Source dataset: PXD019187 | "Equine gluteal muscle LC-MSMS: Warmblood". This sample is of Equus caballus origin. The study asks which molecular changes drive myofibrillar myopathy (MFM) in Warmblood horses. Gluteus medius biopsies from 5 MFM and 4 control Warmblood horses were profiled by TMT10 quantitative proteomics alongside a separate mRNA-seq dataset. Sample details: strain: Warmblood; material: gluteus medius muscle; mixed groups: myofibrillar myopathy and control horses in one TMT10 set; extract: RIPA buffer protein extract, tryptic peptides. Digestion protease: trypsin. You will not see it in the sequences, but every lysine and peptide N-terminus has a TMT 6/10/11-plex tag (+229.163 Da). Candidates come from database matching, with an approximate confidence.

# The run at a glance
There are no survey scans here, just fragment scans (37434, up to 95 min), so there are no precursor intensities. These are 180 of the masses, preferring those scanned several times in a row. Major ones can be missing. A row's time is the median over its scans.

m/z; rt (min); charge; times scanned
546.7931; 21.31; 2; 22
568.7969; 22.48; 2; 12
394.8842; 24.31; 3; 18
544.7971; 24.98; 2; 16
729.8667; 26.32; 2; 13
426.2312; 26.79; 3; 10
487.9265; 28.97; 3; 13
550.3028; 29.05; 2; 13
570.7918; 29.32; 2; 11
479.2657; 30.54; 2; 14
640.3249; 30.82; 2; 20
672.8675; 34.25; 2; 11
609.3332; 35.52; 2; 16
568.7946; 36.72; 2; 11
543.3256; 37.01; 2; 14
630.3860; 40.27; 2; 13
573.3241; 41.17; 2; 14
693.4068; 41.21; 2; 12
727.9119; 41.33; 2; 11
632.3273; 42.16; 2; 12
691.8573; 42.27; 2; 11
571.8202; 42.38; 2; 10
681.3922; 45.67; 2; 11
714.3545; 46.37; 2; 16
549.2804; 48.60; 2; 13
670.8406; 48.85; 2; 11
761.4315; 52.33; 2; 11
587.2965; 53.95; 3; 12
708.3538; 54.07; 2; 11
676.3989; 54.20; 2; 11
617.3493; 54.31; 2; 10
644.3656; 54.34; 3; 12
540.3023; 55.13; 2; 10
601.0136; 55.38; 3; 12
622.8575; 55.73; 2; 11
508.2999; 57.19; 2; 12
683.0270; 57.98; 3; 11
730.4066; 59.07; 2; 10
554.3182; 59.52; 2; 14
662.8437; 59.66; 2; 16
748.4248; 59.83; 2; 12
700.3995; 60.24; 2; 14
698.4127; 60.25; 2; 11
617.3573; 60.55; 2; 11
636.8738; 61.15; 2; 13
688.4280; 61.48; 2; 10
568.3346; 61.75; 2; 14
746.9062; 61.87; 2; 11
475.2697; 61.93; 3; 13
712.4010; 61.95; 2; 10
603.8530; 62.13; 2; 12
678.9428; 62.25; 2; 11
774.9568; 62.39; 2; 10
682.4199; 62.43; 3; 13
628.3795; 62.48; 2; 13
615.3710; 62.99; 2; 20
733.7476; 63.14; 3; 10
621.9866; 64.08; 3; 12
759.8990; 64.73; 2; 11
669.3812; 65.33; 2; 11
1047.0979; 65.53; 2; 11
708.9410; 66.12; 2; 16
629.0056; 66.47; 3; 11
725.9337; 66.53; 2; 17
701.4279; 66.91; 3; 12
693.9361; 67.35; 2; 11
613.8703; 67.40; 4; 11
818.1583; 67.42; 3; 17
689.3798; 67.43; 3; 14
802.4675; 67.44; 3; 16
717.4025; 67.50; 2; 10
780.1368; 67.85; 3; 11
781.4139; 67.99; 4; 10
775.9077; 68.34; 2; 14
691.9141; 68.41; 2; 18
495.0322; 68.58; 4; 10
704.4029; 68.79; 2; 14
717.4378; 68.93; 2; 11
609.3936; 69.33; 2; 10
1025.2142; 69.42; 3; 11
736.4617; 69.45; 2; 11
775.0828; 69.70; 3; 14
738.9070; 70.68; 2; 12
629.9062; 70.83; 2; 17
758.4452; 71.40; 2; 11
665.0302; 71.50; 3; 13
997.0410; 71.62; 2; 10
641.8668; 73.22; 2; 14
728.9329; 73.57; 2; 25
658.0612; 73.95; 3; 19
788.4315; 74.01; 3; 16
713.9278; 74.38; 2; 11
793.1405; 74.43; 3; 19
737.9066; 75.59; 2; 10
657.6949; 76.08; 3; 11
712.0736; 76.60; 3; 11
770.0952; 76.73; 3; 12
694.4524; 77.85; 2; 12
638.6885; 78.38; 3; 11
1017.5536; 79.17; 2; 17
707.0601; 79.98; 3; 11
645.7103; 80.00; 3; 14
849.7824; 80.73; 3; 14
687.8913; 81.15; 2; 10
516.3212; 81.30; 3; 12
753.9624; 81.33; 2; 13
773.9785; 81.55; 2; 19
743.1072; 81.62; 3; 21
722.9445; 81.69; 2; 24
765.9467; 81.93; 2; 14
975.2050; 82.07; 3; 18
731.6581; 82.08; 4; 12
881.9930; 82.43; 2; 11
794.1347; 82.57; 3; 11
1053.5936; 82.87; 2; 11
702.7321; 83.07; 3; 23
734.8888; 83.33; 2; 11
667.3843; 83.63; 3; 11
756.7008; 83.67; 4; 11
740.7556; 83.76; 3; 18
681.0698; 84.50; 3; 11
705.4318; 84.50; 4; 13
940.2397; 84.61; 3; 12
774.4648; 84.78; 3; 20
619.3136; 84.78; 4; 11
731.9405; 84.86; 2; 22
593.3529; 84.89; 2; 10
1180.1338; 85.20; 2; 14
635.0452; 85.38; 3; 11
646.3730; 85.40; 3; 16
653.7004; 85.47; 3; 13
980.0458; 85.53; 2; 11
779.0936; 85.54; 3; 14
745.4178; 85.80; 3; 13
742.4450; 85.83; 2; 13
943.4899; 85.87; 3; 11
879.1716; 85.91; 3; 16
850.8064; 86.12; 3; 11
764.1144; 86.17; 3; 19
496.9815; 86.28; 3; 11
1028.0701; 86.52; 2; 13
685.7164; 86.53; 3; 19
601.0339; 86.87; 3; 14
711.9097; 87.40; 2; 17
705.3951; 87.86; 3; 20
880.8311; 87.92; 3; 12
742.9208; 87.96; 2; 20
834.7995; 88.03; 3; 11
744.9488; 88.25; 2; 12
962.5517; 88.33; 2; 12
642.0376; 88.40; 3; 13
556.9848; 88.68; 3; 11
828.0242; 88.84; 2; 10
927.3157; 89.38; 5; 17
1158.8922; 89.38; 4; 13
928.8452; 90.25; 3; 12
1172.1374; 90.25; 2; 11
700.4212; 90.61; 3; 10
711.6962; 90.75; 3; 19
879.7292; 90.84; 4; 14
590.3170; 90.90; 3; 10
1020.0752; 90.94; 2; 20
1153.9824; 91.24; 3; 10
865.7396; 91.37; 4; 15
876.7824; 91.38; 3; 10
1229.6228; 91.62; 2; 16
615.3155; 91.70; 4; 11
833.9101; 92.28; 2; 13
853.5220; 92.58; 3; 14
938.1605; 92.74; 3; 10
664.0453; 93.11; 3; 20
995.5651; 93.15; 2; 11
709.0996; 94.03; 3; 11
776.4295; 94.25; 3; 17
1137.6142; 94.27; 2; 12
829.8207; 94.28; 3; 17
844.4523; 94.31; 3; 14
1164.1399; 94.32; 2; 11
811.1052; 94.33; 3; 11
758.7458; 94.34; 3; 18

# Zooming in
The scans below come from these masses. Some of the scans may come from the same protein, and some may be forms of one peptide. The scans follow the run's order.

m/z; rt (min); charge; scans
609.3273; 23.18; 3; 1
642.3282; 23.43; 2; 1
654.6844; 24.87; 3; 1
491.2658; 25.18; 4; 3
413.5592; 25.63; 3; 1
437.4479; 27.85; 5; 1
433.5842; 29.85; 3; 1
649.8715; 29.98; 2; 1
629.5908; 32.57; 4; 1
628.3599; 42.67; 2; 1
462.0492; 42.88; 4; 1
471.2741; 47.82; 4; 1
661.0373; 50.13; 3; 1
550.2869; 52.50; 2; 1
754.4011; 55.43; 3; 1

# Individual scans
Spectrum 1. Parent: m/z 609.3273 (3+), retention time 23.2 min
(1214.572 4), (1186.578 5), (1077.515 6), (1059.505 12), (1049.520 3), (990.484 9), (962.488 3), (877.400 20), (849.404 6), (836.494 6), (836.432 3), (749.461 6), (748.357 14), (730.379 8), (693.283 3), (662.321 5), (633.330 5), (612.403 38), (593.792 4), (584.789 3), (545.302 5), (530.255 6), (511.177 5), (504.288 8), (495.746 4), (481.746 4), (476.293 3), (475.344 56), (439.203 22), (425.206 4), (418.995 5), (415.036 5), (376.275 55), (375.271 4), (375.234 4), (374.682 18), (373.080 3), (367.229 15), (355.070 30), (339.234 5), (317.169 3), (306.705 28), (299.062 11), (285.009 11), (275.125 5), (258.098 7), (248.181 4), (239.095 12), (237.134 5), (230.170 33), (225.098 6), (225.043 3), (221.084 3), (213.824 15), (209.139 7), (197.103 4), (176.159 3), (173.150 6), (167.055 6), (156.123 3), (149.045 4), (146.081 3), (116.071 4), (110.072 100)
Labelled peaks: 376.275 y(1), 475.344 y(2), 612.403 y(3), 306.705 y(3)++, 749.461 y(4), 375.234 y(4)++, 836.494 y(5), 730.379 y(10)++, 367.229 b(1), 504.288 b(2), 633.330 b(3), 317.169 b(3)++, 748.357 b(4), 374.682 b(4)++, 877.400 b(5), 439.203 b(5)++, 990.484 b(6), 495.746 b(6)++, 1077.515 b(7), 1214.572 b(8), 1059.505 b(7)-H2O, 530.255 b(7)-H2O++, 339.234 a(1), 476.293 a(2), 849.404 a(5), 962.488 a(6), 1049.520 a(7), 1186.578 a(8), 197.103 SH-CO internal, 209.139 HV-CO internal, 225.098 SH internal, 237.134 HV internal, 275.125 HH internal, 511.177 HEDE internal, 110.072 immonium H, 230.170 intact tag
Rank 1: HHEDEISHHVK (99%)

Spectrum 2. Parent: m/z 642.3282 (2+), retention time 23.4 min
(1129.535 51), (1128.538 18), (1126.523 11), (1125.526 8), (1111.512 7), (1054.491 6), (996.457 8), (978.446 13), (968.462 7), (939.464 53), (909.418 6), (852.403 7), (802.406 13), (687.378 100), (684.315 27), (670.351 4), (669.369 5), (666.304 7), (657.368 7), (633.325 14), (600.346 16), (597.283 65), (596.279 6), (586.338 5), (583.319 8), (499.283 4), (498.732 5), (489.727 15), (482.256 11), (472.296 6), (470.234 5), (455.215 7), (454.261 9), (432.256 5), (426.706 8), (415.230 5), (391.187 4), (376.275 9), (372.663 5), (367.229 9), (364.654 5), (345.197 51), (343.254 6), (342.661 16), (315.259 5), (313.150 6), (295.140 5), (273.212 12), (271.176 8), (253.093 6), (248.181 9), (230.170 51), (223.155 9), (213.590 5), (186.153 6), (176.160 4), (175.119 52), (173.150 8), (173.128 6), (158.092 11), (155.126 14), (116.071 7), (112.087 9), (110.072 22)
Labelled peaks: 175.119 y(1), 432.256 y(4), 600.346 y(6), 687.378 y(7), 802.406 y(8), 939.464 y(9), 470.234 y(9)++, 345.197 b(1), 482.256 b(2), 597.283 b(3), 684.315 b(4), 391.187 b(5)++, 852.403 b(6), 426.706 b(6)++, 909.418 b(7), 455.215 b(7)++, 996.457 b(8), 498.732 b(8)++, 158.092 y(1)-NH3, 271.176 y(2)-NH3, 415.230 y(4)-NH3, 583.319 y(6)-NH3, 669.369 y(7)-H2O, 670.351 y(7)-NH3, 666.304 b(4)-H2O, 978.446 b(8)-H2O, 489.727 b(8)-H2O++, 454.261 a(2), 968.462 a(8), 633.325 p-H2O++, 253.093 HD internal, 313.150 SPAG internal, 110.072 immonium H, 112.087 immonium R-NH3, 230.170 intact tag
Rank 1: DHDSPAGSIR (99%)

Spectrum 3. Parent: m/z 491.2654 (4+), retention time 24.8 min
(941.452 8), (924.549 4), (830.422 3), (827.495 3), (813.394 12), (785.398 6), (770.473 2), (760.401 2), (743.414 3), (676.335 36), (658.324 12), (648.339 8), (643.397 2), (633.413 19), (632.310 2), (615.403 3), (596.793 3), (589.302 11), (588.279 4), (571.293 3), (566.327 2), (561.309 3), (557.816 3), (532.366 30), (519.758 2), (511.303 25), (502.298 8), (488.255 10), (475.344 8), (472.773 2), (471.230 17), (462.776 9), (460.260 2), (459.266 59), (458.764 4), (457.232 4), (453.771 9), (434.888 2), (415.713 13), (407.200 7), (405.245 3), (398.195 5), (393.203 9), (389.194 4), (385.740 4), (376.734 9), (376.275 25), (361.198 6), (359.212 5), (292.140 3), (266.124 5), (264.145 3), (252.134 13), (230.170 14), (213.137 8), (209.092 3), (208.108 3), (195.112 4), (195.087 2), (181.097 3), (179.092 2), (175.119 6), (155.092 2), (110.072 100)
Labelled peaks: 376.275 y(1), 475.344 y(2), 532.366 y(3), 633.413 y(4), 770.473 y(5), 385.740 y(5)++, 827.495 y(6), 924.549 y(7), 462.776 y(7)++, 511.303 y(8)++, 359.212 b(1), 488.255 b(2), 589.302 b(3), 676.335 b(4), 813.394 b(5), 407.200 b(5)++, 941.452 b(6), 471.230 b(6)++, 519.758 b(7)++, 596.793 b(9)++, 615.403 y(4)-H2O, 376.734 y(5)-H2O++, 405.245 y(6)-H2O++, 453.771 y(7)-H2O++, 502.298 y(8)-H2O++, 566.327 y(9)-H2O++, 571.293 b(3)-H2O, 658.324 b(4)-H2O, 398.195 b(5)-H2O++, 588.279 b(9)-NH3++, 460.260 a(2), 561.309 a(3), 648.339 a(4), 785.398 a(5), 195.087 GH internal, 195.112 PP internal, 252.134 PPG internal, 266.124 HQ internal, 292.140 PGH internal, 389.194 PPGH internal, 110.072 immonium H, 230.170 intact tag
Rank 1: EETSHQPPGHTGVK (99%)

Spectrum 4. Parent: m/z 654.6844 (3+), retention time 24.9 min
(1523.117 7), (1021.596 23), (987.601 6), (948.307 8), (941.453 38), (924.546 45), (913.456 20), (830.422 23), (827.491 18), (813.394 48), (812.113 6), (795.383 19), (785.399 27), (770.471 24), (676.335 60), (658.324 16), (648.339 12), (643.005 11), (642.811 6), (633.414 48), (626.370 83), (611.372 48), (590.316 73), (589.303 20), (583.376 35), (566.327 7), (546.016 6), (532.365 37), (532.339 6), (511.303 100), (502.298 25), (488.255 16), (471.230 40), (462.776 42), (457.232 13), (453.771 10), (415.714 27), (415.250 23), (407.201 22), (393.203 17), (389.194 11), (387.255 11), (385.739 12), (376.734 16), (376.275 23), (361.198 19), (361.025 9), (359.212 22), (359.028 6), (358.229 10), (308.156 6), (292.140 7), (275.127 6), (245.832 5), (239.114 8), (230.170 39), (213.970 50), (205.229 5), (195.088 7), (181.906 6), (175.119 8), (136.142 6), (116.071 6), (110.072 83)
Same neutral mass as scan 3, at another charge and at about the same time. The peaks in common include that scan's y(3), y(4), y(5), y(5)++, y(6), y(7), y(7)++ and y(8)++.
Labelled peaks: 376.275 y(1), 532.365 y(3), 633.414 y(4), 770.471 y(5), 385.739 y(5)++, 827.491 y(6), 924.546 y(7), 462.776 y(7)++, 1021.596 y(8), 511.303 y(8)++, 359.212 b(1), 488.255 b(2), 589.303 b(3), 676.335 b(4), 813.394 b(5), 407.201 b(5)++, 941.453 b(6), 471.230 b(6)++, 376.734 y(5)-H2O++, 453.771 y(7)-H2O++, 502.298 y(8)-H2O++, 566.327 y(9)-H2O++, 658.324 b(4)-H2O, 795.383 b(5)-H2O, 648.339 a(4), 785.399 a(5), 913.456 a(6), 195.088 GH internal, 239.114 HT internal, 292.140 PGH internal, 389.194 PPGH internal, 110.072 immonium H, 230.170 intact tag
Rank 1: EETSHQPPGHTGVK (99%)

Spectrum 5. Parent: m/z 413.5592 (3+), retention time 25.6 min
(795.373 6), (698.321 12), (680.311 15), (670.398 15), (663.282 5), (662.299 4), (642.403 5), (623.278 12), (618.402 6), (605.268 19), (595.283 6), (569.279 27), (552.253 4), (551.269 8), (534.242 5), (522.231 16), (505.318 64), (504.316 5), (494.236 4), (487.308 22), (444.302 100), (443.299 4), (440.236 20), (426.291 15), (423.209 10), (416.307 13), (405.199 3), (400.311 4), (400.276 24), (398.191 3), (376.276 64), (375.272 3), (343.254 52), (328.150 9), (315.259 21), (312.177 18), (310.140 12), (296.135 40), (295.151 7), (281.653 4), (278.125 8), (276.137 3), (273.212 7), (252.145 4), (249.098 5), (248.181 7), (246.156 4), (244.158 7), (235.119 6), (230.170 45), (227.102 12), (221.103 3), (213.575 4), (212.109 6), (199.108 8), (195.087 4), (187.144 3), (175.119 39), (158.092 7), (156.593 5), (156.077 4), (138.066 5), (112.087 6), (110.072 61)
Labelled peaks: 175.119 y(1), 312.177 y(2), 156.593 y(2)++, 440.236 y(3), 569.279 y(4), 698.321 y(5), 795.373 y(6), 398.191 y(6)++, 343.254 b(1), 444.302 b(2), 670.398 b(4), 158.092 y(1)-NH3, 295.151 y(2)-NH3, 423.209 y(3)-NH3, 212.109 y(3)-NH3++, 551.269 y(4)-H2O, 552.253 y(4)-NH3, 276.137 y(4)-H2O++, 680.311 y(5)-H2O, 426.291 b(2)-H2O, 315.259 a(1), 416.307 a(2), 642.403 a(4), 199.108 TP internal, 227.102 PE internal, 310.140 TPE-H2O internal, 328.150 TPE internal, 110.072 immonium H, 112.087 immonium R-NH3, 230.170 intact tag
Rank 1: LTPEEQHR (99%)

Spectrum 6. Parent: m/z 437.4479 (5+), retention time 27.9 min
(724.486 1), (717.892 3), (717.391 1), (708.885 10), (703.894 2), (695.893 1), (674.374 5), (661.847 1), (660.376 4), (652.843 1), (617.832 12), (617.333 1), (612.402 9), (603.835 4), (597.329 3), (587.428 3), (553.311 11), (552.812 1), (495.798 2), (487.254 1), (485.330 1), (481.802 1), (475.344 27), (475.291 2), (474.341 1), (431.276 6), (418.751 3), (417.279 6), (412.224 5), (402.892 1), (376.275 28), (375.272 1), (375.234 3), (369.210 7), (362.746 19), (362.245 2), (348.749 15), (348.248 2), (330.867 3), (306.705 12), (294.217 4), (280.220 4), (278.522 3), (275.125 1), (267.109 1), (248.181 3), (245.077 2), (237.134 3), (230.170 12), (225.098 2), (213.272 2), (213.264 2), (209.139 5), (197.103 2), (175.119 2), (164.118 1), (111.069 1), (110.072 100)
Relative to scan 1, the neutral mass is about 357.24 Da heavier. Shared peaks include that scan's y(1), y(2), y(3), y(3)++ and y(4)++. Moved by the same mass, divided by the ion's charge: that scan's b(1) to 724.486 (b(2) here), b(3)++ to 495.798 (b(4)++ here), b(4)++ to 553.311 (b(5)++ here), b(5)++ to 617.832 (b(6)++ here), b(6)++ to 674.374 (b(7)++ here).
Labelled peaks: 376.275 y(1), 475.344 y(2), 612.402 y(3), 306.705 y(3)++, 375.234 y(4)++, 418.751 y(5)++, 475.291 y(6)++, 597.329 y(8)++, 661.847 y(9)++, 487.254 y(10)+++, 587.428 b(1), 294.217 b(1)++, 724.486 b(2), 362.746 b(2)++, 431.276 b(3)++, 495.798 b(4)++, 330.867 b(4)+++, 553.311 b(5)++, 369.210 b(5)+++, 617.832 b(6)++, 412.224 b(6)+++, 674.374 b(7)++, 717.892 b(8)++, 652.843 y(9)-H2O++, 708.885 b(8)-H2O++, 197.103 SH-CO internal, 209.139 HV-CO internal, 225.098 SH internal, 237.134 HV internal, 245.077 ED internal, 267.109 HE internal, 275.125 HH internal, 110.072 immonium H, 230.170 intact tag
Rank 1: KHHEDEISHHVK (99%)

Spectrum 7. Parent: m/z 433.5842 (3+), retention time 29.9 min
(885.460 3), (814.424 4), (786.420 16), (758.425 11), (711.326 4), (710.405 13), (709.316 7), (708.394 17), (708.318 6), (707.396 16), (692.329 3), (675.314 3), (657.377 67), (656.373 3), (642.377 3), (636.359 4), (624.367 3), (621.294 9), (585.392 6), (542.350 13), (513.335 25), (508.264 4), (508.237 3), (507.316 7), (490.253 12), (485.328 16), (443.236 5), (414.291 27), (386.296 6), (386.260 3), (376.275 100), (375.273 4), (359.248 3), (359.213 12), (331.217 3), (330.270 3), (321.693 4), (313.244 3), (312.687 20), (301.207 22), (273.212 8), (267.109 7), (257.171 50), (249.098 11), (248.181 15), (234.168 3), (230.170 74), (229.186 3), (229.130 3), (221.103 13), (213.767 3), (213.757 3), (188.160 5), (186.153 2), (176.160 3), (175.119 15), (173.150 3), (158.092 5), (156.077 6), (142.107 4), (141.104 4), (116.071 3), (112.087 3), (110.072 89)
Labelled peaks: 376.275 y(1), 513.335 y(2), 257.171 y(2)++, 642.377 y(3), 321.693 y(3)++, 814.424 y(5), 885.460 y(6), 443.236 y(6)++, 301.207 b(1), 414.291 b(2), 485.328 b(3), 542.350 b(4), 657.377 b(5), 786.420 b(6), 359.248 y(1)-NH3, 624.367 y(3)-H2O, 312.687 y(3)-H2O++, 273.212 a(1), 386.296 a(2), 758.425 a(6), 249.098 EH-H2O internal, 267.109 EH internal, 110.072 immonium H, 230.170 intact tag
Rank 1: AIAGDEHK (99%)

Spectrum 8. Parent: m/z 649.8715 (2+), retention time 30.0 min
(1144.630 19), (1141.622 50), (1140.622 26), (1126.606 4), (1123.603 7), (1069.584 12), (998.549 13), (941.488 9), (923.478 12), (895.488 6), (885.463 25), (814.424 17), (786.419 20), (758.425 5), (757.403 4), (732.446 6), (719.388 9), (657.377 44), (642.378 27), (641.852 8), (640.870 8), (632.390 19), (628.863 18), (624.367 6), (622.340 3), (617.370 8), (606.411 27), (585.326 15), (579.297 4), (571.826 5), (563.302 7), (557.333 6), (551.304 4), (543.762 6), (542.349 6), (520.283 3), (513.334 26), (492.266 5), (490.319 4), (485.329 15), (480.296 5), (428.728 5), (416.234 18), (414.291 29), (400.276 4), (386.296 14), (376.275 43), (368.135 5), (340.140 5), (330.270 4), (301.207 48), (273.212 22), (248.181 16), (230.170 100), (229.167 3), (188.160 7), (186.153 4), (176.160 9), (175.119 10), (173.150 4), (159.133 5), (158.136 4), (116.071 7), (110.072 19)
The same neutral mass as scan 7, in a different charge state and at about the same time. Recurring here: that scan's b(4), b(5), b(6), y(1), y(2), y(3), y(5) and y(6).
Labelled peaks: 376.275 y(1), 513.334 y(2), 642.378 y(3), 757.403 y(4), 814.424 y(5), 885.463 y(6), 998.549 y(7), 301.207 b(1), 414.291 b(2), 485.329 b(3), 542.349 b(4), 657.377 b(5), 786.419 b(6), 923.478 b(7), 624.367 y(3)-H2O, 273.212 a(1), 386.296 a(2), 758.425 a(6), 895.488 a(7), 640.870 p-H2O++, 110.072 immonium H, 230.170 intact tag
Rank 1: AIAGDEHK (99%)

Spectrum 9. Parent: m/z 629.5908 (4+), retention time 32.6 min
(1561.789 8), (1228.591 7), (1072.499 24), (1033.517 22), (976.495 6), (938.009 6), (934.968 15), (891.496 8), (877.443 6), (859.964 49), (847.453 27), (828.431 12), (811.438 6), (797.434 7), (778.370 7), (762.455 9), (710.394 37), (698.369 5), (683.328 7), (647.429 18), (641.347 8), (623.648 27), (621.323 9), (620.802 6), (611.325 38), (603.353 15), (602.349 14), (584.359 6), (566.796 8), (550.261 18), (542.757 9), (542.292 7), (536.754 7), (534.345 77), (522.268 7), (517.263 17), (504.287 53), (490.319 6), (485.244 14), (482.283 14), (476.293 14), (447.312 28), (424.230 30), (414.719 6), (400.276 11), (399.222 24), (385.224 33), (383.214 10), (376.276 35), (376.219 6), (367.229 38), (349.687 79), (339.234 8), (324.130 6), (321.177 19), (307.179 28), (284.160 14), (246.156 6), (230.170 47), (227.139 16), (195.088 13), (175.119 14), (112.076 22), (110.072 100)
Labelled peaks: 376.276 y(1), 447.312 y(2), 534.345 y(3), 647.429 y(4), 762.455 y(5), 891.496 y(6), 811.438 y(10)++, 859.964 y(11)++, 938.009 y(13)++, 367.229 b(1), 504.287 b(2), 641.347 b(3), 321.177 b(3)++, 698.369 b(4), 349.687 b(4)++, 797.434 b(5), 399.222 b(5)++, 542.292 b(10)+++, 934.968 b(12)++, 623.648 b(12)+++, 339.234 a(1), 476.293 a(2), 195.088 HG internal, 584.359 PKE internal, 828.431 PKEED internal, 110.072 immonium H, 230.170 intact tag
Rank 1: HHHGVPKEEDEDISAK (99%)

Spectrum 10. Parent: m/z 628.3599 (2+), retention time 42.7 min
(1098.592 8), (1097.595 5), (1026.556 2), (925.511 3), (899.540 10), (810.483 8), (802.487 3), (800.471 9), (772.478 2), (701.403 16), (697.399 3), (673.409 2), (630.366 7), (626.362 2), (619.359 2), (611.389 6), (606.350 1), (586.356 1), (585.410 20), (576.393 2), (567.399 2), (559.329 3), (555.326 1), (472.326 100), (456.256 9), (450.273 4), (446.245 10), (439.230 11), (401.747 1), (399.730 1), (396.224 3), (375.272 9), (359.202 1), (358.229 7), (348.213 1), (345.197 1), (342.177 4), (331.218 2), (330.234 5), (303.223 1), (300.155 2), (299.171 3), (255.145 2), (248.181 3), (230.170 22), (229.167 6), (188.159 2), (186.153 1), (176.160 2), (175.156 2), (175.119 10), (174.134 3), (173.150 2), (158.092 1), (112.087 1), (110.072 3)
Labelled peaks: 175.119 y(1), 359.202 y(3), 456.256 y(4), 555.326 y(5), 626.362 y(6), 697.399 y(7), 810.483 y(8), 925.511 y(9), 331.218 b(1), 446.245 b(2), 559.329 b(3), 630.366 b(4), 701.403 b(5), 800.471 b(6), 158.092 y(1)-NH3, 342.177 y(3)-NH3, 439.230 y(4)-NH3, 303.223 a(1), 673.409 a(5), 772.478 a(6), 619.359 p-H2O++, 300.155 DLA internal, 112.087 immonium R-NH3, 230.170 intact tag
Rank 1: TDLAAVPPSR (99%)

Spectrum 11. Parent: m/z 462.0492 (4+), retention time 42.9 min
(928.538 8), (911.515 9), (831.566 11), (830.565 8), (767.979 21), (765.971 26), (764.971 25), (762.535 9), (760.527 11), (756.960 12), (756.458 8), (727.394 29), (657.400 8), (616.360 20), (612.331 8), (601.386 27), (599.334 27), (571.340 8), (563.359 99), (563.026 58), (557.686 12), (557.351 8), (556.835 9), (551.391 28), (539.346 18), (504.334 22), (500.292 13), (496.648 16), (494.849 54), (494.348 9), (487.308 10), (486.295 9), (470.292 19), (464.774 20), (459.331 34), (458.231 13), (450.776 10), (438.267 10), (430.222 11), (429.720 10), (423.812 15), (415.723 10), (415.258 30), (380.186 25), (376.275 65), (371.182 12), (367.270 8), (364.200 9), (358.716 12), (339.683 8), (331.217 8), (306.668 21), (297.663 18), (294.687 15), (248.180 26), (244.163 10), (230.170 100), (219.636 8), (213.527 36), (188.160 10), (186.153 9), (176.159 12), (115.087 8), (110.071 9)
Labelled peaks: 376.275 y(1), 367.270 y(2)++, 423.812 y(3)++, 459.331 y(4)++, 494.849 y(5)++, 551.391 y(6)++, 331.217 b(1), 244.163 b(2)++, 616.360 b(3), 928.538 b(6), 464.774 b(6)++, 500.292 b(7)++, 556.835 b(8)++, 470.292 b(2)-NH3, 599.334 b(3)-NH3, 727.394 b(4)-NH3, 364.200 b(4)-NH3++, 911.515 b(6)-NH3, 230.170 intact tag
Rank 1: TREQLAALKK (99%)

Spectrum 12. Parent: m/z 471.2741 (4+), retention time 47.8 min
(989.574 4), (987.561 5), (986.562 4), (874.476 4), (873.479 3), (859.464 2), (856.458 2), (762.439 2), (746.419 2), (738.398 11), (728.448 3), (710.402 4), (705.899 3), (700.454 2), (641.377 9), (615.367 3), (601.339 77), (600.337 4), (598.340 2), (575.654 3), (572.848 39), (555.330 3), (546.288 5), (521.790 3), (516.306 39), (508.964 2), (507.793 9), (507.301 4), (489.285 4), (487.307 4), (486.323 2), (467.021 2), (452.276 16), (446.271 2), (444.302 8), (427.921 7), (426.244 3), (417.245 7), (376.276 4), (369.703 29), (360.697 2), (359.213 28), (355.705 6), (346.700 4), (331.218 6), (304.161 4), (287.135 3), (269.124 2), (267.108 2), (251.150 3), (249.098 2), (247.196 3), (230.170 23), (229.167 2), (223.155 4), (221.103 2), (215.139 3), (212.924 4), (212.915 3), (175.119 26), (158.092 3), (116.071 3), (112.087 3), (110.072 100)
Labelled peaks: 175.119 y(1), 304.161 y(2), 417.245 y(3), 546.288 y(4), 452.276 y(5)++, 516.306 y(6)++, 572.848 y(7)++, 641.377 y(8)++, 427.921 y(8)+++, 705.899 y(9)++, 762.439 y(10)++, 359.213 b(1), 601.339 b(3), 738.398 b(4), 369.703 b(4)++, 426.244 b(5)++, 446.271 b(7)+++, 489.285 b(8)+++, 158.092 y(1)-NH3, 287.135 y(2)-NH3, 507.301 y(6)-H2O++, 507.793 y(6)-NH3++, 360.697 b(4)-H2O++, 331.218 a(1), 444.302 a(2), 710.402 a(4), 467.021 p-NH3++++, 223.155 HL-CO internal, 249.098 EH-H2O internal, 251.150 HL internal, 267.108 EH internal, 486.323 QK internal, 487.307 KE internal, 615.367 QKE internal, 728.448 LQKE internal, 110.072 immonium H, 112.087 immonium R-NH3, 230.170 intact tag
Rank 1: EIEHLQKEIER (99%)

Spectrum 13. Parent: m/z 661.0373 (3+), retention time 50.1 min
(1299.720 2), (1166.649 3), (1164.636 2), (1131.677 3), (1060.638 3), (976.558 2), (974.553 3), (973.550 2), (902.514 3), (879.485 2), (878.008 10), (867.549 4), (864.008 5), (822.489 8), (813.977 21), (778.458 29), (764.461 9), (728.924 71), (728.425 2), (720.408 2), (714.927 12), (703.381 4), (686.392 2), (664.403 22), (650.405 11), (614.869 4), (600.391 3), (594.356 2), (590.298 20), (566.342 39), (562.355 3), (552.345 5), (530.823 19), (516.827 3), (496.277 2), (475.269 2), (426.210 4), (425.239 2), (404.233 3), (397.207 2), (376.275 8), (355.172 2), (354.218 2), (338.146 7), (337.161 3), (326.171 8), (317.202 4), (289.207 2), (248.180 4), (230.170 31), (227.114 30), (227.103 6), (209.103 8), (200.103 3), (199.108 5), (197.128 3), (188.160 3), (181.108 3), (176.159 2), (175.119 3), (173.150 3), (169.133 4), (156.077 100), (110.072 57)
Labelled peaks: 156.077 y(1), 227.114 y(2), 355.172 y(3), 426.210 y(4), 317.202 b(1), 404.233 b(2), 475.269 b(3), 590.298 b(4), 703.381 b(5), 1060.638 b(6), 530.823 b(6)++, 1131.677 b(7), 566.342 b(7)++, 614.869 b(8)++, 664.403 b(9)++, 728.924 b(10)++, 778.458 b(11)++, 813.977 b(12)++, 878.008 b(13)++, 209.103 y(2)-H2O, 337.161 y(3)-H2O, 338.146 y(3)-NH3, 720.408 b(10)-NH3++, 289.207 a(1), 169.133 PV-CO internal, 197.128 PV internal, 200.103 AQ internal, 326.171 PVE internal, 397.207 APVE internal, 425.239 PVEV internal, 496.277 PVEVA internal, 110.072 immonium H, 230.170 intact tag
Rank 1: SSADLKAPVEVAQAH (99%)

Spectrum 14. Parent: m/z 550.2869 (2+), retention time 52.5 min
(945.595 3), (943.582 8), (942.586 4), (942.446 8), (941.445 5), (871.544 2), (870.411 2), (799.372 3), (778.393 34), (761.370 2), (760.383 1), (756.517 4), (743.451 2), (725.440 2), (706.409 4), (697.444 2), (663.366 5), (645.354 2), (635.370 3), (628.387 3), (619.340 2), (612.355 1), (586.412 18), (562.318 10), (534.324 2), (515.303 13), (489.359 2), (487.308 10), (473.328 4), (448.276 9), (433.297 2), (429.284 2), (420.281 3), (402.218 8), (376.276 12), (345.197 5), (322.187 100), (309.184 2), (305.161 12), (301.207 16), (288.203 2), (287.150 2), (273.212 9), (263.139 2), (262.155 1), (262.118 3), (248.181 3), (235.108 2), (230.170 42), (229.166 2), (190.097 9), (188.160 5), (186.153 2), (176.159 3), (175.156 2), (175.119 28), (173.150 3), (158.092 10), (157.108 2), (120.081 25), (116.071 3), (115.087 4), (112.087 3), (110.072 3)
Labelled peaks: 175.119 y(1), 322.187 y(2), 799.372 y(6), 301.207 b(1), 448.276 b(2), 562.318 b(3), 663.366 b(4), 778.393 b(5), 157.108 y(1)-H2O, 158.092 y(1)-NH3, 305.161 y(2)-NH3, 645.354 b(4)-H2O, 760.383 b(5)-H2O, 761.370 b(5)-NH3, 273.212 a(1), 420.281 a(2), 534.324 a(3), 635.370 a(4), 262.118 FN internal, 112.087 immonium R-NH3, 120.081 immonium F, 230.170 intact tag
Rank 1: AFNTDFR (99%)

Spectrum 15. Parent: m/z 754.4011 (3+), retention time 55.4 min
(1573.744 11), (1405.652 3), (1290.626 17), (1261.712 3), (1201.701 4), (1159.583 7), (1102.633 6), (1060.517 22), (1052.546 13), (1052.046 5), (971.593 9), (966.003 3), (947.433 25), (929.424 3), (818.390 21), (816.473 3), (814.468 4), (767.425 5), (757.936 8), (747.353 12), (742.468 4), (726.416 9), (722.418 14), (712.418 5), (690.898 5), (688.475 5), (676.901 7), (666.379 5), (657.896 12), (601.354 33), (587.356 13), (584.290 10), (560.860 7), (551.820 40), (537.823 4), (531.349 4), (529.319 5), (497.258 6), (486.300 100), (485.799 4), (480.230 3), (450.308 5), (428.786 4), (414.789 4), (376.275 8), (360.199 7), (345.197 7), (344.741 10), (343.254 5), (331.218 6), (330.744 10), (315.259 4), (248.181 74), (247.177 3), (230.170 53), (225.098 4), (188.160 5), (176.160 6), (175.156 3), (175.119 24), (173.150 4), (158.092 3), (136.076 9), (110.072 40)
Labelled peaks: 175.119 y(1), 360.199 y(3), 497.258 y(4), 584.290 y(5), 747.353 y(6), 818.390 y(7), 947.433 y(8), 1060.517 y(9), 1159.583 y(10), 1290.626 y(11), 1405.652 y(12), 1573.744 y(14), 966.003 y(15)++, 331.218 b(1), 688.475 b(2), 344.741 b(2)++, 428.786 b(4)++, 971.593 b(5), 486.300 b(5)++, 1102.633 b(6), 551.820 b(6)++, 1201.701 b(7), 601.354 b(7)++, 657.896 b(8)++, 722.418 b(9)++, 757.936 b(10)++, 158.092 y(1)-NH3, 480.230 y(4)-NH3, 929.424 y(8)-H2O, 225.098 SH internal, 110.072 immonium H, 136.076 immonium Y, 230.170 intact tag
Rank 1: TKPADMVIEAYSHGQR (99%)

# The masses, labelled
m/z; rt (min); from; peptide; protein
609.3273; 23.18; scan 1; HHEDEISHHVK; ATP5IF1
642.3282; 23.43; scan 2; DHDSPAGSIR; ATP5IF1
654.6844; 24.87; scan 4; EETSHQPPGHTGVK; HRC
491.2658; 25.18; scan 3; EETSHQPPGHTGVK; HRC
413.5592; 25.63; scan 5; LTPEEQHR; RCN2
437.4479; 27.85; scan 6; KHHEDEISHHVK; ATP5IF1
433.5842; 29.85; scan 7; AIAGDEHK; PPP5C
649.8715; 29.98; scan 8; AIAGDEHK; PPP5C
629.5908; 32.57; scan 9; HHHGVPKEEDEDISAK; HRC
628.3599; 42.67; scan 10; TDLAAVPPSR; IVD
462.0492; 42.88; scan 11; TREQLAALKK; ATP5IF1
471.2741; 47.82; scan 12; EIEHLQKEIER; ATP5IF1
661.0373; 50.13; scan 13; SSADLKAPVEVAQAH; PLPBP
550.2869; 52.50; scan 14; AFNTDFR; IVD
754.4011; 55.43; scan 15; TKPADMVIEAYSHGQR; PLPBP

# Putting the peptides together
- Scans 1, 2, 6, 11 and 12: 5 peptides of ATPase inhibitor, mitochondrial (ATP5IF1, F6ZXT0). These scans cover residues 32-41 and 63-94 of its 108 residues.
- Scans 3, 4 and 9: 2 peptides of Histidine rich calcium binding protein (HRC, A0A9L0SB29). These scans cover residues 412-427 and 453-466 of its 708 residues.
- Scans 10 and 14: 2 peptides of Isovaleryl-CoA dehydrogenase, mitochondrial (IVD, A0A3Q2L685). These scans cover residues 224-233 and 430-436 of its 436 residues.
- Scans 13 and 15: 2 peptides of Pyridoxal phosphate homeostasis protein (PLPBP, A0A3Q2HLY4). These scans cover residues 39-54 and 252-266 of its 266 residues.